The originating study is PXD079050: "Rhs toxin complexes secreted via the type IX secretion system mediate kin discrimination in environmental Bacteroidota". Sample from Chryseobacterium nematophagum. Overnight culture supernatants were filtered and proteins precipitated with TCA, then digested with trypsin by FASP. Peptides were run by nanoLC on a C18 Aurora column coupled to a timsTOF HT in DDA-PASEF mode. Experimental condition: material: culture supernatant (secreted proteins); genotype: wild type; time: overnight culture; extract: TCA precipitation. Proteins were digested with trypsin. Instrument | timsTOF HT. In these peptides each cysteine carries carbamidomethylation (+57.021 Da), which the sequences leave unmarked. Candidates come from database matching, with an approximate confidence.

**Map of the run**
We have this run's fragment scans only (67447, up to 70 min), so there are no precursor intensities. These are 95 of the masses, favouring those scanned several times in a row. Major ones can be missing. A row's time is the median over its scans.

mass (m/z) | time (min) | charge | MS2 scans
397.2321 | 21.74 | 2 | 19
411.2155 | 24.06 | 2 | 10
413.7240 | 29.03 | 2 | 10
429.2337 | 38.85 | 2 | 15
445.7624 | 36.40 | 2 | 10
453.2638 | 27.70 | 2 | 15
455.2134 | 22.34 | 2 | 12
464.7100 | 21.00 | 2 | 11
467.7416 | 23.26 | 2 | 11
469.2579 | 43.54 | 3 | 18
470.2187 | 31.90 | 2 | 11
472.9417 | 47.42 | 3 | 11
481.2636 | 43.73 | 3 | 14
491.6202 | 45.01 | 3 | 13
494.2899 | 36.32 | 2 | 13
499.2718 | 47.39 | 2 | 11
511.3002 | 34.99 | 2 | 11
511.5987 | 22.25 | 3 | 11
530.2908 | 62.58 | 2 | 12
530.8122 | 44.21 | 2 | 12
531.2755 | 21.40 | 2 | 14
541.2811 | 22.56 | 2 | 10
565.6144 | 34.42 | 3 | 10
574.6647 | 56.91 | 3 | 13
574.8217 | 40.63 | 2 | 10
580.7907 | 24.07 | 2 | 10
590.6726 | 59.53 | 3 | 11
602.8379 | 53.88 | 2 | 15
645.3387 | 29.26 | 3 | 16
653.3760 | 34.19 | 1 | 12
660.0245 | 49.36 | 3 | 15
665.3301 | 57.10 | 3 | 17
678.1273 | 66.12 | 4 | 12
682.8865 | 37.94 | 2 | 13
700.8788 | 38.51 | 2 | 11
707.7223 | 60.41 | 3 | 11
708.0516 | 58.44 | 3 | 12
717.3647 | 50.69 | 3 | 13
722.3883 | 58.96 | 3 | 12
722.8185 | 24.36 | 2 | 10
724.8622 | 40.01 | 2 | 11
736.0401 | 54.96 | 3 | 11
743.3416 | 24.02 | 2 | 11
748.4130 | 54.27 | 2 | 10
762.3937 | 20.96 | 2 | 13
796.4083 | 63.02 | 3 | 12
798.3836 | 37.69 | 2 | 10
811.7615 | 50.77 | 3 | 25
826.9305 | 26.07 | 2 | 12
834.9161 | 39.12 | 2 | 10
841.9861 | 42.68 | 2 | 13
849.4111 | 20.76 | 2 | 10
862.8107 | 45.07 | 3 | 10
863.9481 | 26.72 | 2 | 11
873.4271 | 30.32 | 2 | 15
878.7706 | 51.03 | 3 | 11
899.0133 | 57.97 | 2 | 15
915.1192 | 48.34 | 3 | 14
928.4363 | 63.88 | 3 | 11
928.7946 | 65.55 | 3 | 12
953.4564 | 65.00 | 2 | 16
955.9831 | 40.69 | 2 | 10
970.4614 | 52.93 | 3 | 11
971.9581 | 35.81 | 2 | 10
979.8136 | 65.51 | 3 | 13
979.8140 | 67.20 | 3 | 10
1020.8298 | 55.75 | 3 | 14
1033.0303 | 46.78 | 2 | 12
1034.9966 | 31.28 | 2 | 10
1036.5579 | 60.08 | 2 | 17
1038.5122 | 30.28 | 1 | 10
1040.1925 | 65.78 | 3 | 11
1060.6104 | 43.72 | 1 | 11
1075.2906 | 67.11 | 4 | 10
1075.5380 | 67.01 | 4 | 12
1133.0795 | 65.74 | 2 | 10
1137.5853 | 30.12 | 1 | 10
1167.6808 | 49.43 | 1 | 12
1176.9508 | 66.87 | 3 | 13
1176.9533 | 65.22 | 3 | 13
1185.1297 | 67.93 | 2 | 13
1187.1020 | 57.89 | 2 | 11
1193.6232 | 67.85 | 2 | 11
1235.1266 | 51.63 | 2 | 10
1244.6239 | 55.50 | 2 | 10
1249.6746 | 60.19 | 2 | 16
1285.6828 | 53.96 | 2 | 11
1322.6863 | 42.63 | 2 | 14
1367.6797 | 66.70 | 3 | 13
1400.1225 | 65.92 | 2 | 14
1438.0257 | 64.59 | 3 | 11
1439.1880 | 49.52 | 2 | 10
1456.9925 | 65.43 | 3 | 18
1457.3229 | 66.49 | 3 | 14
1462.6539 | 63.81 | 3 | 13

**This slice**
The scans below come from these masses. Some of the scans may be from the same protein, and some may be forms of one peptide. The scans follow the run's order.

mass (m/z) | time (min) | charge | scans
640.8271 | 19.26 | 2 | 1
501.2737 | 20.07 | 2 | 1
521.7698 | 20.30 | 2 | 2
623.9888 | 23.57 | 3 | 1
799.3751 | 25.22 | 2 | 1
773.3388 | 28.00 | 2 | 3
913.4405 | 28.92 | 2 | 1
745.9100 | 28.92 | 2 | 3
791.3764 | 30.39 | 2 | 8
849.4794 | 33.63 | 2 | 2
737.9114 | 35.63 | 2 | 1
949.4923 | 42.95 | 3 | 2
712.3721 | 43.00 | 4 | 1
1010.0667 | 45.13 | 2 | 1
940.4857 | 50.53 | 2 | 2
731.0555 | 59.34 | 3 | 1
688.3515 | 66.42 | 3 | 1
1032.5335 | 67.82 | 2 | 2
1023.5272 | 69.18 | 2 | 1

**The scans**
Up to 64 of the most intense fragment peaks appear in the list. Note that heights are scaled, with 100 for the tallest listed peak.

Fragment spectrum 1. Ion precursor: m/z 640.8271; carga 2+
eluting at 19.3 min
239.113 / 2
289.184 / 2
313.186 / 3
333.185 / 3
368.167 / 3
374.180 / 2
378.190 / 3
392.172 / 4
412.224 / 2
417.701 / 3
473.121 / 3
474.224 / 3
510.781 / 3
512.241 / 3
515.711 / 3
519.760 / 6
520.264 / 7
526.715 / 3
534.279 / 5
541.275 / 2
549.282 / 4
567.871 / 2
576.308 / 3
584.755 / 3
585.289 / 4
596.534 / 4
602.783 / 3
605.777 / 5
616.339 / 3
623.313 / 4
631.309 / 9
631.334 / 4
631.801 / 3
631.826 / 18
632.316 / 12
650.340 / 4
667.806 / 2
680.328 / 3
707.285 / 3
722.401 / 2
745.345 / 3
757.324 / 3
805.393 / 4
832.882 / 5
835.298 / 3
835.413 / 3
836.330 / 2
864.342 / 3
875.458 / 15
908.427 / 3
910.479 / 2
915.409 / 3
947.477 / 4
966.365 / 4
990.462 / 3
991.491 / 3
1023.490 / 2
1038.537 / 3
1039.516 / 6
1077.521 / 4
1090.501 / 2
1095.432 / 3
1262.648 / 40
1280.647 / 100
Peak assignments: 875.458 = y(8), 1038.537 = y(9) +Y, 519.760 = y(9)²⁺, 576.308 = y(10)²⁺ +L, 1077.521 = b(9), 631.309 = b(5)-NH3, 745.345 = b(6)-NH3, 631.826 = precursor-H2O²⁺, 632.316 = precursor-NH3²⁺, 1280.647 = precursor, 520.264 = y(9)²⁺+i
Leading candidate: ELYNKNSVEGK (prob. 0.90)
From: Peptidase S8 (D1632_14605, A0A3M7L7S0)

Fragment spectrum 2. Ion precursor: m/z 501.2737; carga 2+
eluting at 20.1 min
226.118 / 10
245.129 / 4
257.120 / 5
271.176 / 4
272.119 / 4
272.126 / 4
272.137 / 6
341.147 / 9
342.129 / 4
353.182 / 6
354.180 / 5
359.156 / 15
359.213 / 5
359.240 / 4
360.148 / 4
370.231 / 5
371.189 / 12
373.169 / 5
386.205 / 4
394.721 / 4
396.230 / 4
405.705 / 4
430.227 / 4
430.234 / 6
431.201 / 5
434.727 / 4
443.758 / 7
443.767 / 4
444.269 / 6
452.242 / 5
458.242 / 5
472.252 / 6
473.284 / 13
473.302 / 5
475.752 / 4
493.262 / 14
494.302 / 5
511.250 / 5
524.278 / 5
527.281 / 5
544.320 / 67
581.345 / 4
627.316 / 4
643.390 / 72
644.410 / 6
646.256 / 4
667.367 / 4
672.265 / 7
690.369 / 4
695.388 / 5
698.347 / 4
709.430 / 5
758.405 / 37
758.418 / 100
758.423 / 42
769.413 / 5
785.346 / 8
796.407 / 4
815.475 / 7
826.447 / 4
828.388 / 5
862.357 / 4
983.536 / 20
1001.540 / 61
Peak assignments: 359.240 = y(3) +AIR, 473.284 = y(4) +N, 544.320 = y(5) +A, 643.390 = y(6) +V, 758.418 = y(7) +D, 443.758 = y(8)²⁺ +K, 359.156 = b(3) +DKD, 271.176 = y(2)-NH3, 226.118 = b(2)-H2O, 341.147 = b(3)-H2O, 342.129 = b(3)-NH3, 511.250 = b(5)-H2O, 405.705 = b(8)-NH3²⁺, 1001.540 = precursor
Leading candidate: DKDVANAIR (prob. 0.99)
From: Peptidase S8 (D1632_14605, A0A3M7L7S0)

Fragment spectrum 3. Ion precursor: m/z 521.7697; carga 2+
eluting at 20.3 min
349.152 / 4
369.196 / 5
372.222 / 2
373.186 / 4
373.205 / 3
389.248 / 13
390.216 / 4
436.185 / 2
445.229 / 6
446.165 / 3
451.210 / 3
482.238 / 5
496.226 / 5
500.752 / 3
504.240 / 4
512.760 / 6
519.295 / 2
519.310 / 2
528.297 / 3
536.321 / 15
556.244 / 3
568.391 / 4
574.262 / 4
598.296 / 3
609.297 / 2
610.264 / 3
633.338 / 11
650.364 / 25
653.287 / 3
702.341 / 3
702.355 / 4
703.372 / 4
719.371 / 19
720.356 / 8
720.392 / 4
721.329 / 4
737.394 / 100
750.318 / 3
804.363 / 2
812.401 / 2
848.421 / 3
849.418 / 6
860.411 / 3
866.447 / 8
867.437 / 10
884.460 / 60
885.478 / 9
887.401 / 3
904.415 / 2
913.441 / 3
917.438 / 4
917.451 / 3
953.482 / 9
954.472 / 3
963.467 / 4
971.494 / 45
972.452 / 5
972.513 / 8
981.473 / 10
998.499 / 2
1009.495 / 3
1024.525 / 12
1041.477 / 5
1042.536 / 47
Peak assignments: 389.248 = y(3) +NKK, 536.321 = y(4) +F, 650.364 = y(5) +N, 737.394 = y(6) +S, 369.196 = y(6)²⁺, 884.460 = y(7) +F, 971.494 = y(8) +S, 372.222 = y(3)-NH3, 519.295 = y(4)-NH3, 633.338 = y(5)-NH3, 719.371 = y(6)-H2O, 720.356 = y(6)-NH3, 866.447 = y(7)-H2O, 867.437 = y(7)-NH3, 953.482 = y(8)-H2O, 954.472 = y(8)-NH3, 750.318 = b(7)-H2O, 512.760 = precursor-H2O²⁺, 1042.536 = precursor, 349.152 = int. FSN, 390.216 = int. FNK, 436.185 = int. SFSN
Leading candidate: ASFSNFNKK (prob. 0.99)
From: Peptidase S8 (D1632_14605, A0A3M7L7S0)

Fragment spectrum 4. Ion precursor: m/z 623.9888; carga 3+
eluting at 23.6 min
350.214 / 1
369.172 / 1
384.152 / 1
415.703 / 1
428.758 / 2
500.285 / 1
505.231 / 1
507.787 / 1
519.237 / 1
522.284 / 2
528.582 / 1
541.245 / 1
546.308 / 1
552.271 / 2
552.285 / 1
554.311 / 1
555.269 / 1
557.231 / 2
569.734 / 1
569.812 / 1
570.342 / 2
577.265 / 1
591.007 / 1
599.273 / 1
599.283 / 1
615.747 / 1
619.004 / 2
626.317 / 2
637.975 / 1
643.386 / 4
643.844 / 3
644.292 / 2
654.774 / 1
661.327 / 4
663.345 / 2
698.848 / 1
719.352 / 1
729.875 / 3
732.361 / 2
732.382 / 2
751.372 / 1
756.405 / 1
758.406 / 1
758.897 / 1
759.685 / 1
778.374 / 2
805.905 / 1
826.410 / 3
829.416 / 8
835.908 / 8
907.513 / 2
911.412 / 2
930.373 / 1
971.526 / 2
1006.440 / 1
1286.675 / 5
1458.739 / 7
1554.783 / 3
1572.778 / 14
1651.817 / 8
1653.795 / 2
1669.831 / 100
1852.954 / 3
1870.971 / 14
Peak assignments: 643.386 = y(6), 758.406 = y(7) +D, 1286.675 = y(11), 643.844 = y(11)²⁺, 1458.739 = y(13) +GD, 729.875 = y(13)²⁺, 1572.778 = y(14) +N, 1669.831 = y(15) +P, 1554.783 = y(14)-H2O, 778.374 = y(14)-NH3²⁺, 1651.817 = y(15)-H2O, 826.410 = y(15)-H2O²⁺, 384.152 = int. PNGD
Leading candidate: TVPNGDERDKDVANAIR (prob. 0.90)
From: Peptidase S8 (D1632_14605, A0A3M7L7S0)

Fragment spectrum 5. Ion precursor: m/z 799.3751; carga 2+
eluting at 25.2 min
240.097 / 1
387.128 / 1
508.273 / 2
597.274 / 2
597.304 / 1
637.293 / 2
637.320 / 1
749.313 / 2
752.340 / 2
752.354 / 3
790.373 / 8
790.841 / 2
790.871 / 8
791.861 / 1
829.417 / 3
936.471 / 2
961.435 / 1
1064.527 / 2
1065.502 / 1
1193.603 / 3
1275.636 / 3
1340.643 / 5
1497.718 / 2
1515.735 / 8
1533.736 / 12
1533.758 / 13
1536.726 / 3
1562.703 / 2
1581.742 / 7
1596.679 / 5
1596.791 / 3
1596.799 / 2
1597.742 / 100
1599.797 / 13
Peak assignments: 508.273 = y(4), 637.320 = y(5) +E, 752.340 = y(6) +D, 936.471 = y(8) +AI, 1065.502 = y(9) +E, 1193.603 = y(10) +K, 597.304 = y(10)²⁺, 1340.643 = y(11) +M[+15.9949], 961.435 = b(8), 240.097 = b(2)-H2O, 387.128 = b(3)-H2O, 790.373 = precursor-H2O²⁺, 790.871 = precursor-NH3²⁺, 1597.742 = precursor
Leading candidate: EQM[+15.9949]KEAIDEYTPK (prob. 0.99)
From: Peptidase S8 (D1632_14605, A0A3M7L7S0)

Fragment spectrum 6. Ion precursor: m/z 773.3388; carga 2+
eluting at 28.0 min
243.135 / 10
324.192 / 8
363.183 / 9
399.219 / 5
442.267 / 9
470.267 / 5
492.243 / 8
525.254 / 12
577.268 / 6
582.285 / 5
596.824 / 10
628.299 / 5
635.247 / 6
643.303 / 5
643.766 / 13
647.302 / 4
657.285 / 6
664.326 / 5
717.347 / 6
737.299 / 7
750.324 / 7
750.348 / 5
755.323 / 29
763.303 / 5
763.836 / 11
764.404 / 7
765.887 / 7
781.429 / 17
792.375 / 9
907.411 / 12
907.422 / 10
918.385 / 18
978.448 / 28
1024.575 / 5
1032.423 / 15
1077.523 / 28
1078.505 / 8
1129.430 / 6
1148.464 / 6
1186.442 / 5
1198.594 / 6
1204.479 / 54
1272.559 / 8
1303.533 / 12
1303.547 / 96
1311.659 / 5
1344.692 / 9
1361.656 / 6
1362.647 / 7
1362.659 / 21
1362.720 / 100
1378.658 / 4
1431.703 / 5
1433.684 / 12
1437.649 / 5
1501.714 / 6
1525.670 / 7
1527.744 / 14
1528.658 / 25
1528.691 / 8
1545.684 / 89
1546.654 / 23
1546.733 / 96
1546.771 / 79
Peak assignments: 755.323 = y(6), 918.385 = y(7) +Y, 1032.423 = y(8) +N, 1204.479 = y(10) +GD, 1303.547 = y(11) +V, 243.135 = b(2) +EI, 628.299 = b(6), 643.766 = y(11)-NH3²⁺, 324.192 = b(3)-H2O
Leading candidate: EIVGDNYNDYSEK (prob. 0.99)
From: Peptidase S8 (D1632_14605, A0A3M7L7S0)

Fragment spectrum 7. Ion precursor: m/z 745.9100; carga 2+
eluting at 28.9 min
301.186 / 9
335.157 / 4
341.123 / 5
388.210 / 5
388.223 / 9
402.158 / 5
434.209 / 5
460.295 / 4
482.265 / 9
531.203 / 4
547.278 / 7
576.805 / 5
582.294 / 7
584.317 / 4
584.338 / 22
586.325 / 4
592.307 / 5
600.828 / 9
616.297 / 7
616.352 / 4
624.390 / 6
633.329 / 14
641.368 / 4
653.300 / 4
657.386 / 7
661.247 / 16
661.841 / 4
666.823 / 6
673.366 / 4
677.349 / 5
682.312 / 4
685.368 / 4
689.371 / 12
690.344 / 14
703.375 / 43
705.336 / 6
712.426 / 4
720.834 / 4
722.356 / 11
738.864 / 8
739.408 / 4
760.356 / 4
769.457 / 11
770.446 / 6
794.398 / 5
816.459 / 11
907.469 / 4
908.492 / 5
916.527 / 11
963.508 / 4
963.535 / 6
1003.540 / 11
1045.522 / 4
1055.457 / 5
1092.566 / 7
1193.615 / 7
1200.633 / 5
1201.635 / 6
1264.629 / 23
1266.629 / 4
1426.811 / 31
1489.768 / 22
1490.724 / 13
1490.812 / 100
Peak assignments: 301.186 = y(3) +PGK, 388.223 = y(4) +S, 584.338 = y(6) +PV, 712.426 = y(7) +K, 769.457 = y(8) +G, 916.527 = y(9) +F, 1003.540 = y(10) +S, 1264.629 = y(12) +NM[+15.9949], 689.371 = y(13)²⁺ +L, 722.356 = b(6), 907.469 = b(8) +GK, 1200.633 = y(12)-CH4SO, 705.336 = b(6)-NH3, 1201.635 = y(12)-CH4SO+i
Leading candidate: ILNM[+15.9949]SFGKPVSPGK (prob. 0.99)
From: Peptidase S8 (D1632_14605, A0A3M7L7S0)

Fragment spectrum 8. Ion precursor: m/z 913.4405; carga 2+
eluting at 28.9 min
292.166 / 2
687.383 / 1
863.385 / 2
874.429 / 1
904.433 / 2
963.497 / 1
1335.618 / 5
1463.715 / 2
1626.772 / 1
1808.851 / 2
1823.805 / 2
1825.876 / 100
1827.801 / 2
Peak assignments: 863.385 = y(8), 1335.618 = y(12), 1463.715 = y(13) +K, 1626.772 = y(14) +Y, 687.383 = b(6), 963.497 = b(8) +FE, 904.433 = precursor-H2O²⁺, 1825.876 = precursor
Leading candidate: AQYKPVFEGNDSTQNK (prob. 0.90)
From: Peptidase S8 (D1632_14605, A0A3M7L7S0)

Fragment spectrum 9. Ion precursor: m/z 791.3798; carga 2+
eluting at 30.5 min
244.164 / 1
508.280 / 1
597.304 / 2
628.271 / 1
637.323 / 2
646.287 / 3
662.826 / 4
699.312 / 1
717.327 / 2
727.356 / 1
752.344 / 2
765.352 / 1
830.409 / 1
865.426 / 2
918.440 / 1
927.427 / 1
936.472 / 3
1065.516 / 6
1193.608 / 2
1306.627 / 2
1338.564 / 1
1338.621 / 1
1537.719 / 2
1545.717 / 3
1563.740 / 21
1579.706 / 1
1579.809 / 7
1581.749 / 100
Compared with scan 5, this peptide measures about 15.99 Da lighter. Shared peaks include scan 5's y(4), y(5), y(6), y(8), y(9), y(10) and y(10)²⁺.
Peak assignments: 244.164 = y(2) +PK, 508.280 = y(4) +YT, 637.323 = y(5) +E, 752.344 = y(6) +D, 865.426 = y(7) +I, 936.472 = y(8) +A, 1065.516 = y(9) +E, 1193.608 = y(10) +K, 597.304 = y(10)²⁺, 662.826 = y(11)²⁺ +M, 646.287 = b(5), 717.327 = b(6) +A, 830.409 = b(7) +I, 1338.564 = b(11), 918.440 = y(8)-H2O, 1306.627 = y(11)-H2O, 628.271 = b(5)-H2O, 699.312 = b(6)-H2O, 927.427 = b(8)-H2O, 1581.749 = precursor
Leading candidate: EQMKEAIDEYTPK (prob. 0.99)
From: Peptidase S8 (D1632_14605, A0A3M7L7S0)

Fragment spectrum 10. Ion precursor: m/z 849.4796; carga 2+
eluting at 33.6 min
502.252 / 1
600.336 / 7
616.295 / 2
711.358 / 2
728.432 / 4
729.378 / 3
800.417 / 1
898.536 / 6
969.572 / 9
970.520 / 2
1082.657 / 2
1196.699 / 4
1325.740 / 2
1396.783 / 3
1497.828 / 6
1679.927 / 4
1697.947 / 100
Peak assignments: 600.336 = y(5), 728.432 = y(6) +K, 898.536 = y(8) +GI, 969.572 = y(9) +A, 1082.657 = y(10) +I, 1196.699 = y(11) +N, 1325.740 = y(12) +E, 1396.783 = y(13) +A, 1497.828 = y(14) +T, 502.252 = b(5), 616.295 = b(6) +N, 729.378 = b(7) +I, 800.417 = b(8) +A, 970.520 = b(10) +GI, 1697.947 = precursor
Leading candidate: SLTAENIAGIKPVEQK (prob. 0.99)
From: Peptidase S8 (D1632_14605, A0A3M7L7S0)

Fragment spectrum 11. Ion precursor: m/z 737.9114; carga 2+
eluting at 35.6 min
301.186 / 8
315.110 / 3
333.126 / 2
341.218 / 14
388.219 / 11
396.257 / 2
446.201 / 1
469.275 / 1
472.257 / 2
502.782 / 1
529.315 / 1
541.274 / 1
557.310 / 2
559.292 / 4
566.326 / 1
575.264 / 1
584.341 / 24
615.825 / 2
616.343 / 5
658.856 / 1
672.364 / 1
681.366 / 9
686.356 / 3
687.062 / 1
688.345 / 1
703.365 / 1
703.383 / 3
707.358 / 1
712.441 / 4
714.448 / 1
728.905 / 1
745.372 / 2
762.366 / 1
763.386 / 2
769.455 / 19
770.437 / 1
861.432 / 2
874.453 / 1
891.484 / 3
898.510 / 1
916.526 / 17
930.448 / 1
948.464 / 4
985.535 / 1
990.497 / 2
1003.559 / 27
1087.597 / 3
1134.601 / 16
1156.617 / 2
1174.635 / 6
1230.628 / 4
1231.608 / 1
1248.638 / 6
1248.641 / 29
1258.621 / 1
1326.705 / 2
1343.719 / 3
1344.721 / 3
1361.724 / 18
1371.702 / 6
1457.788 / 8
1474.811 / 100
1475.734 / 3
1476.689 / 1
Compared with scan 7, this peptide measures about 16.00 Da lighter. The peaks in common include scan 7's y(3), y(4), y(6), y(7), y(8), y(9) and y(10). Moved by the same mass, divided by the ion's charge: that scan's b(8) to 891.484, y(12) to 1248.641, y(13)²⁺ to 681.366.
Peak assignments: 301.186 = y(3) +PGK, 388.219 = y(4) +S, 584.341 = y(6) +PV, 712.441 = y(7) +K, 769.455 = y(8) +G, 916.526 = y(9) +F, 1003.559 = y(10) +S, 1134.601 = y(11) +M, 1248.641 = y(12) +N, 1361.724 = y(13) +L, 681.366 = y(13)²⁺, 341.218 = b(3) +ILN, 472.257 = b(4) +M, 559.292 = b(5) +S, 763.386 = b(7) +FG, 891.484 = b(8) +K, 1087.597 = b(10) +PV, 1174.635 = b(11) +S, 469.275 = y(5)-H2O, 566.326 = y(6)-H2O, 898.510 = y(9)-H2O, 1230.628 = y(12)-H2O, 1231.608 = y(12)-NH3, 615.825 = y(12)-H2O²⁺, 1343.719 = y(13)-H2O, 672.364 = y(13)-H2O²⁺, 688.345 = b(6)-H2O, 745.372 = b(7)-H2O, 874.453 = b(8)-NH3, 1156.617 = b(11)-H2O, 728.905 = precursor-H2O²⁺, 1474.811 = precursor, 1344.721 = y(13)-H2O+i
Leading candidate: ILNMSFGKPVSPGK (prob. 0.99)
From: Peptidase S8 (D1632_14605, A0A3M7L7S0)

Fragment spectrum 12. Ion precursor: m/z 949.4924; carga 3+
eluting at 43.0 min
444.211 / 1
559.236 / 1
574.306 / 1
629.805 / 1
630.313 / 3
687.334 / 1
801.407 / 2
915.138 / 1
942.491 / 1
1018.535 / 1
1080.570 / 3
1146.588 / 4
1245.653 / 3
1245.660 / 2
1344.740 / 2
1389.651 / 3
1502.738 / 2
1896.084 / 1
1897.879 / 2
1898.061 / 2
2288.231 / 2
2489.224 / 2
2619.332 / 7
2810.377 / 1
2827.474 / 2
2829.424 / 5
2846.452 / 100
Peak assignments: 1018.535 = y(9), 1146.588 = y(11) +GA, 1245.653 = y(12) +V, 1344.740 = y(13) +V, 1080.570 = y(20)²⁺, 2288.231 = y(21) +K, 2619.332 = y(24) +TDD, 444.211 = b(4), 559.236 = b(5) +D, 687.334 = b(6) +K, 629.805 = b(11)²⁺, 1389.651 = b(12) +M, 1502.738 = b(13) +I, 801.407 = b(14)²⁺ +V, 2846.452 = precursor
Leading candidate: NITDDKPFVNNMIVVGASTNKNDALR (prob. 0.90)
From: Peptidase S8 (D1632_14605, A0A3M7L7S0)

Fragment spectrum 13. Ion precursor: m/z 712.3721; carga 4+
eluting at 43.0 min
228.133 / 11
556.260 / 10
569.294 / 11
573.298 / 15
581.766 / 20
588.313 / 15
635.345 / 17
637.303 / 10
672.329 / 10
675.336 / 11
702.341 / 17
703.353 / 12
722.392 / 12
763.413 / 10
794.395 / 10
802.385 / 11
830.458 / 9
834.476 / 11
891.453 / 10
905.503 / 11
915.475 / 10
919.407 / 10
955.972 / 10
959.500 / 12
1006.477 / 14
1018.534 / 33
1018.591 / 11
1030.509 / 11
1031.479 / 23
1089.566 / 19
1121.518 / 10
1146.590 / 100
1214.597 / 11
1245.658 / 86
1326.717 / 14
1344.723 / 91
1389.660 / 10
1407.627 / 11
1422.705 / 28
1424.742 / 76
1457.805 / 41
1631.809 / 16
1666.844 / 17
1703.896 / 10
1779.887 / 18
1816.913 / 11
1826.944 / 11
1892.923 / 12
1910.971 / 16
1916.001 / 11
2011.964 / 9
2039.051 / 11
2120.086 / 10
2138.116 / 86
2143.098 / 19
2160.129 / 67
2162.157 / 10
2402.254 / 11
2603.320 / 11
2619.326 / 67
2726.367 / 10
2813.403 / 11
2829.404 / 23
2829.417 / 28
The same neutral mass as scan 12, in a different charge state and at about the same time. Shared peaks include scan 12's b(12), y(9), y(11), y(12), y(13) and y(24).
Peak assignments: 588.313 = y(5), 830.458 = y(7) +NK, 1018.534 = y(9) +ST, 1089.566 = y(10) +A, 1146.590 = y(11) +G, 1245.658 = y(12) +V, 1344.723 = y(13) +V, 1457.805 = y(14) +I, 1816.913 = y(17) +NNM, 1916.001 = y(18) +V, 2160.129 = y(20) +PF, 763.413 = y(21)³⁺ +K, 2619.326 = y(24) +TDD, 228.133 = b(2) +NI, 1030.509 = b(9), 1389.660 = b(12) +NNM, 891.453 = b(25)³⁺, 1326.717 = y(13)-H2O, 2143.098 = y(20)-NH3
Leading candidate: NITDDKPFVNNMIVVGASTNKNDALR (prob. 0.99)
From: Peptidase S8 (D1632_14605, A0A3M7L7S0)

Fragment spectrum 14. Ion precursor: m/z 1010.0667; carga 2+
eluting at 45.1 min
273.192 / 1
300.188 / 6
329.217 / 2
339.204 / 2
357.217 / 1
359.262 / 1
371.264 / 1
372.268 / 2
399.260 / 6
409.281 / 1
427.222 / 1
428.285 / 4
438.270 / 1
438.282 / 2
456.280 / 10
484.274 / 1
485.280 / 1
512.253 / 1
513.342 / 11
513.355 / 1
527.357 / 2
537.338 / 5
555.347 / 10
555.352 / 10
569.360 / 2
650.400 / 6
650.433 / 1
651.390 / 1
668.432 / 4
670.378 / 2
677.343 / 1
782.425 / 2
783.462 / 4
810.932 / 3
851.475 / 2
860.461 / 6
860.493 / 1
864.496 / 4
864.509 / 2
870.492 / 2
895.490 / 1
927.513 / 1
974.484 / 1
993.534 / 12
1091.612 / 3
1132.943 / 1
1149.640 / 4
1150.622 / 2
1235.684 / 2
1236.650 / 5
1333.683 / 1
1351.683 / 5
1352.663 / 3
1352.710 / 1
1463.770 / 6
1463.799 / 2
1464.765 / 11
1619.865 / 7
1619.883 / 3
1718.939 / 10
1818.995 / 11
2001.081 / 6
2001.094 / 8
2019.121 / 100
Peak assignments: 359.262 = y(3) +LVK, 513.342 = y(5) +PG, 650.400 = y(6) +H, 864.496 = y(8) +VD, 993.534 = y(9) +Q[+0.9840], 1149.640 = y(11) +GV, 1236.650 = y(12) +S, 1351.683 = y(13) +D, 1464.765 = y(14) +L, 782.425 = y(15)²⁺ +V, 810.932 = y(16)²⁺ +G, 860.461 = y(17)²⁺ +V, 1818.995 = y(18) +V, 300.188 = b(3) +TVV, 399.260 = b(4) +V, 456.280 = b(5) +G, 555.352 = b(6) +V, 668.432 = b(7) +L, 783.462 = b(8) +D, 870.492 = b(9) +S, 927.513 = b(10) +G, 1333.683 = y(13)-H2O, 851.475 = y(17)-H2O²⁺, 438.270 = b(5)-H2O, 537.338 = b(6)-H2O, 650.433 = b(7)-H2O, 1352.710 = b(14)-NH3, 371.264 = a(4), 428.285 = a(5), 527.357 = a(6), 2019.121 = precursor
Leading candidate: TVVVGVLDSGVQ[+0.9840]VDHPGLVK (prob. 0.99)
From: Peptidase S8 (D1632_14605, A0A3M7L7S0)

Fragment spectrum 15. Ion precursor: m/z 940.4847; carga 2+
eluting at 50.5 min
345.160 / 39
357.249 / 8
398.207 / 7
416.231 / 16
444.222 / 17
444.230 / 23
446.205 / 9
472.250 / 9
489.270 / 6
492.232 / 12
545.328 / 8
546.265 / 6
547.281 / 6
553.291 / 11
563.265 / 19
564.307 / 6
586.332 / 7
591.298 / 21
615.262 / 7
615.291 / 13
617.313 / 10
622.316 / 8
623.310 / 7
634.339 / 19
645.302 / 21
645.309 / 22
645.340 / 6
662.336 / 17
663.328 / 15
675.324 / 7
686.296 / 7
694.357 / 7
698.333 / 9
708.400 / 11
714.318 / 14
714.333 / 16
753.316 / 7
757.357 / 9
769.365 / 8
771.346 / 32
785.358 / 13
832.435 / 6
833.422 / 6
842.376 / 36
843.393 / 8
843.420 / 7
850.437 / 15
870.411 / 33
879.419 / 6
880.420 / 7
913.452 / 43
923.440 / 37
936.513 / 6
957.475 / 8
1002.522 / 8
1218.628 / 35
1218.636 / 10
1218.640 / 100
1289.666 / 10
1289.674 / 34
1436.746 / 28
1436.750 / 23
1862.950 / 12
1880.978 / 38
Peak assignments: 357.249 = y(3) +IPK, 545.328 = y(5) +ST, 708.400 = y(6) +Y, 936.513 = y(8) +DI, 1218.636 = y(11) +PGQ, 1289.674 = y(12) +A, 645.340 = y(12)²⁺, 1436.746 = y(13) +F, 345.160 = b(3) +MVN, 444.230 = b(4) +V, 591.298 = b(5) +F, 662.336 = b(6) +A, 645.309 = b(6)-NH3, 416.231 = a(4), 634.339 = a(6)
Leading candidate: MVNVFAPGQDIYSTIPK (prob. 0.99)
From: Peptidase S8 (D1632_14605, A0A3M7L7S0)

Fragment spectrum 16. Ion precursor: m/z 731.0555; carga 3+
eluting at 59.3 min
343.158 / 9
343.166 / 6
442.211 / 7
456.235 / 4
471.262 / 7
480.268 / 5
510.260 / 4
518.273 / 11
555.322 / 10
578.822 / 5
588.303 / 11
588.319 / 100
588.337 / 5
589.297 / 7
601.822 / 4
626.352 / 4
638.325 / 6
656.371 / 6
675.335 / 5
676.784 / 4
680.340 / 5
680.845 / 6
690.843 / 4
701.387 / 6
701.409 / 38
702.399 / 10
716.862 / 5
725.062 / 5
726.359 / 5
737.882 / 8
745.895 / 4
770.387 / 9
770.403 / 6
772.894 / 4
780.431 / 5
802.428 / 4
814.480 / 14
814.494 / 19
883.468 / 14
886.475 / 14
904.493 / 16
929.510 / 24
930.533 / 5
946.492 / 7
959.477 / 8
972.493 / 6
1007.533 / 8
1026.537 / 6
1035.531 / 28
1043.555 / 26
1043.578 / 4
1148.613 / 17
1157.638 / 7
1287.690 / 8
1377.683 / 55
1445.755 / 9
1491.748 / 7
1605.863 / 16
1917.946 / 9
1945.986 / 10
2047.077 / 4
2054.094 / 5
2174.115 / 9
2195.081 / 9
Peak assignments: 588.319 = y(5), 701.409 = y(6) +I, 814.480 = y(7) +L, 929.510 = y(8) +D, 1043.555 = y(9) +N, 578.822 = y(10)²⁺ +I, 1287.690 = y(11) +M, 555.322 = b(5), 656.371 = b(6) +T, 904.493 = b(8) +FT, 1035.531 = b(9) +M, 518.273 = b(9)²⁺, 1148.613 = b(10) +I, 1377.683 = b(12) +ND, 745.895 = b(13)²⁺ +L, 802.428 = b(14)²⁺ +I, 1945.986 = b(17) +PNM, 1026.537 = y(9)-NH3, 886.475 = b(8)-H2O, 680.340 = b(12)-H2O²⁺, 1007.533 = a(9), 725.062 = precursor-H2O³⁺, 442.211 = int. PNMV, 680.845 = b(12)-H2O²⁺+i
Leading candidate: KQGLQTFTMINDLIPNMVK (prob. 0.99)
From: Peptidase S8 (D1632_14605, A0A3M7L7S0)

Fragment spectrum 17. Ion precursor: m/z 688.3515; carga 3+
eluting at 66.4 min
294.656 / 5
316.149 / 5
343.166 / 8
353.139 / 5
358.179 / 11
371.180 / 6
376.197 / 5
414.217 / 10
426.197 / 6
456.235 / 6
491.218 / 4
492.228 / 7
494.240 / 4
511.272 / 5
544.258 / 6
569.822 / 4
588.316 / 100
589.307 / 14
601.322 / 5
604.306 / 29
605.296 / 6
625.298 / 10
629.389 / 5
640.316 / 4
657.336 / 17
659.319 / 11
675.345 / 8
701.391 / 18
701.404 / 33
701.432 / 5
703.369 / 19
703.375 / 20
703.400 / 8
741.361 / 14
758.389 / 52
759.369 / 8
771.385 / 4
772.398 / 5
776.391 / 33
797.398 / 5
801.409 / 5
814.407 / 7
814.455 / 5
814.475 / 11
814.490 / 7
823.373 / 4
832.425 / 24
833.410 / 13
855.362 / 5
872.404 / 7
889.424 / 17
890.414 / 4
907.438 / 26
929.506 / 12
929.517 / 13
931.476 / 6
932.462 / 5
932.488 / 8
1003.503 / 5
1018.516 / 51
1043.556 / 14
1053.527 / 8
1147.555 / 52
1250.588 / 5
Against scan 16, the neutral mass is about 128.11 Da lighter. The peaks in common include that scan's y(5), y(6), y(7), y(8) and y(9). Shifted by that mass: that scan's b(8) to 776.391 (b(7) here), b(9) to 907.438 (b(8) here).
Peak assignments: 588.316 = y(5), 701.404 = y(6) +I, 814.490 = y(7) +L, 929.517 = y(8) +D, 1043.556 = y(9) +N, 675.345 = b(6), 776.391 = b(7) +T, 907.438 = b(8) +M, 569.822 = y(10)-H2O²⁺, 657.336 = b(6)-H2O, 758.389 = b(7)-H2O, 759.369 = b(7)-NH3, 889.424 = b(8)-H2O, 890.414 = b(8)-NH3, 1003.503 = b(9)-NH3
Leading candidate: QGLQTFTMINDLIPNMVK (prob. 0.90)
From: Peptidase S8 (D1632_14605, A0A3M7L7S0)
Probable second peptide in the scan: NIESVEVIDGSGR (2+), giving 376.197 = y(4), 604.306 = y(6), 703.375 = y(7), 771.385 = b(7), 1018.516 = y(10), 1147.555 = y(11)

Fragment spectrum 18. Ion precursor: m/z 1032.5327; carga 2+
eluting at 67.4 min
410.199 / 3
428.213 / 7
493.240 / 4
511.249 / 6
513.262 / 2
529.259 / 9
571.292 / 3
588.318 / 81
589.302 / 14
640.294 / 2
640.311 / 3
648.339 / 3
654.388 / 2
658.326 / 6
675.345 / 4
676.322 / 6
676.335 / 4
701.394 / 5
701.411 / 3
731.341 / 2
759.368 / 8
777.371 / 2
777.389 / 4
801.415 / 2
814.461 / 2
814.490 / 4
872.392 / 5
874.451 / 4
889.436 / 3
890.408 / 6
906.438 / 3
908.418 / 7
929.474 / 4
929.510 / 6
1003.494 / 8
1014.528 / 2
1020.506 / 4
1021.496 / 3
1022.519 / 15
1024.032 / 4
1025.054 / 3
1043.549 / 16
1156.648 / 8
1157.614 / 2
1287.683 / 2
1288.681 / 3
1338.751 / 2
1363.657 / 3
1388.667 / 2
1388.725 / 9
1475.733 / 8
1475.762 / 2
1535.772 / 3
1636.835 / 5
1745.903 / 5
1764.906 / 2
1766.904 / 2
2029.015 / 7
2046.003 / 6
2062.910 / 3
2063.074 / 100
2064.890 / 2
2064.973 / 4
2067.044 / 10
Relative to scan 17, this peptide measures about 1.02 Da heavier. The peaks in common include scan 17's y(5), y(6), y(7), y(8) and y(9).
Peak assignments: 588.318 = y(5), 701.394 = y(6) +I, 814.490 = y(7) +L, 929.510 = y(8) +D, 1043.549 = y(9) +N, 1156.648 = y(10) +I, 1287.683 = y(11) +M, 1388.725 = y(12) +T, 1535.772 = y(13) +F, 1636.835 = y(14) +T, 1764.906 = y(15) +Q, 428.213 = b(4), 529.259 = b(5) +T, 676.335 = b(6) +F, 777.371 = b(7) +T, 908.418 = b(8) +M, 1021.496 = b(9) +I, 1363.657 = b(12) +NDL, 571.292 = y(5)-NH3, 874.451 = y(15)-NH3²⁺, 410.199 = b(4)-H2O, 511.249 = b(5)-H2O, 658.326 = b(6)-H2O, 759.368 = b(7)-H2O, 890.408 = b(8)-H2O, 1003.494 = b(9)-H2O, 648.339 = a(6), 1024.032 = precursor-NH3²⁺, 1288.681 = y(11)+i
Leading candidate: Q[+0.9840]GLQTFTMINDLIPNMVK (prob. 0.95)
From: Peptidase S8 (D1632_14605, A0A3M7L7S0)

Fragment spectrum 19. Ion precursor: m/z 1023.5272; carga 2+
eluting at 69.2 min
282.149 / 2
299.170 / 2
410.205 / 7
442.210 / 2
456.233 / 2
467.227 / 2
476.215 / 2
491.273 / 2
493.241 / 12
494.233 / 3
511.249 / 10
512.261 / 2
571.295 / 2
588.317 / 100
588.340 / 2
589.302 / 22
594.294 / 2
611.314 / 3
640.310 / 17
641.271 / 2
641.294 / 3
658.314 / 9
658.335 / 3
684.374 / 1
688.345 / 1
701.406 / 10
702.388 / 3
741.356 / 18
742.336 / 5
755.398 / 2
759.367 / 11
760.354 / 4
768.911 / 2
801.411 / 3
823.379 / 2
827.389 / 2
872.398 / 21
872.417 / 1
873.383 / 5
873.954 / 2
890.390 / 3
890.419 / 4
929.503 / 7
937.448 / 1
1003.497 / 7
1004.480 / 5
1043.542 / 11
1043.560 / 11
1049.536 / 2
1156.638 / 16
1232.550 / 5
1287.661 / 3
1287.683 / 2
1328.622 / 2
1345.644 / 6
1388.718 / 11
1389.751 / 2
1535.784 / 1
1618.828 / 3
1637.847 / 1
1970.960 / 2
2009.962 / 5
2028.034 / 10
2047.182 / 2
Against scan 17, this peptide measures about 16.99 Da lighter. The peaks in common include that scan's y(5), y(6), y(8) and y(9).
Peak assignments: 491.273 = y(4), 588.317 = y(5) +P, 701.406 = y(6) +I, 929.503 = y(8) +DL, 1043.560 = y(9) +N, 1156.638 = y(10) +I, 1287.683 = y(11) +M, 1388.718 = y(12) +T, 1535.784 = y(13) +F, 282.149 = b(3) +[-17.0265]-QGL, 410.205 = b(4) +Q, 511.249 = b(5) +T, 658.314 = b(6) +F, 759.367 = b(7) +T, 890.419 = b(8) +M, 1003.497 = b(9) +I, 1232.550 = b(11) +ND, 1345.644 = b(12) +L, 571.295 = y(5)-NH3, 684.374 = y(6)-NH3, 1618.828 = y(14)-H2O, 873.954 = y(15)-H2O²⁺, 493.241 = b(5)-H2O, 494.233 = b(5)-NH3, 640.310 = b(6)-H2O, 641.294 = b(6)-NH3, 741.356 = b(7)-H2O, 742.336 = b(7)-NH3, 872.398 = b(8)-H2O, 873.383 = b(8)-NH3, 1328.622 = b(12)-NH3, 299.170 = int. GLQ, 442.210 = int. PNMV
Leading candidate: [-17.0265]-QGLQTFTMINDLIPNMVK (prob. 0.99)
From: Peptidase S8 (D1632_14605, A0A3M7L7S0)

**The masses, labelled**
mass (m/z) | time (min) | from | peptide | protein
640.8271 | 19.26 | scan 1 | ELYNKNSVEGK | Peptidase S8 (A0A3M7L7S0)
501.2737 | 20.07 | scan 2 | DKDVANAIR | Peptidase S8 (A0A3M7L7S0)
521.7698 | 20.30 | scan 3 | ASFSNFNKK | Peptidase S8 (A0A3M7L7S0)
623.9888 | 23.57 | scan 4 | TVPNGDERDKDVANAIR | Peptidase S8 (A0A3M7L7S0)
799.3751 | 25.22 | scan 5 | EQM[+15.9949]KEAIDEYTPK | Peptidase S8 (A0A3M7L7S0)
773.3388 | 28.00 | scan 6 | EIVGDNYNDYSEK | Peptidase S8 (A0A3M7L7S0)
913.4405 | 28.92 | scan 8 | AQYKPVFEGNDSTQNK | Peptidase S8 (A0A3M7L7S0)
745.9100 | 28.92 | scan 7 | ILNM[+15.9949]SFGKPVSPGK | Peptidase S8 (A0A3M7L7S0)
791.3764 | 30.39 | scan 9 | EQMKEAIDEYTPK | Peptidase S8 (A0A3M7L7S0)
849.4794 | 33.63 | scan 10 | SLTAENIAGIKPVEQK | Peptidase S8 (A0A3M7L7S0)
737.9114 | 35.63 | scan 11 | ILNMSFGKPVSPGK | Peptidase S8 (A0A3M7L7S0)
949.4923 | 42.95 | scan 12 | NITDDKPFVNNMIVVGASTNKNDALR | Peptidase S8 (A0A3M7L7S0)
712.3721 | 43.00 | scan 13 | NITDDKPFVNNMIVVGASTNKNDALR | Peptidase S8 (A0A3M7L7S0)
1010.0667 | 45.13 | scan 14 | TVVVGVLDSGVQ[+0.9840]VDHPGLVK | Peptidase S8 (A0A3M7L7S0)
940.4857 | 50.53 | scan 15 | MVNVFAPGQDIYSTIPK | Peptidase S8 (A0A3M7L7S0)
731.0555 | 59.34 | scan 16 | KQGLQTFTMINDLIPNMVK | Peptidase S8 (A0A3M7L7S0)
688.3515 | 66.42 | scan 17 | QGLQTFTMINDLIPNMVK | Peptidase S8 (A0A3M7L7S0)
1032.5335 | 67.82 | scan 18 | Q[+0.9840]GLQTFTMINDLIPNMVK | Peptidase S8 (A0A3M7L7S0)
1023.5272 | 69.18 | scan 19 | [-17.0265]-QGLQTFTMINDLIPNMVK | Peptidase S8 (A0A3M7L7S0)

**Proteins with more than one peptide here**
- Scans 1, 2, 3, 4, 5, 6, 7, 8, 9, 10, 11, 12, 13, 14, 15, 16, 17, 18 and 19: 14 peptides of Peptidase S8 (D1632_14605, A0A3M7L7S0). These scans cover residues 67-86, 136-151, 169-197, 203-218, 249-261, 274-286, 333-349, 358-371 and 411-462 of its 556 residues.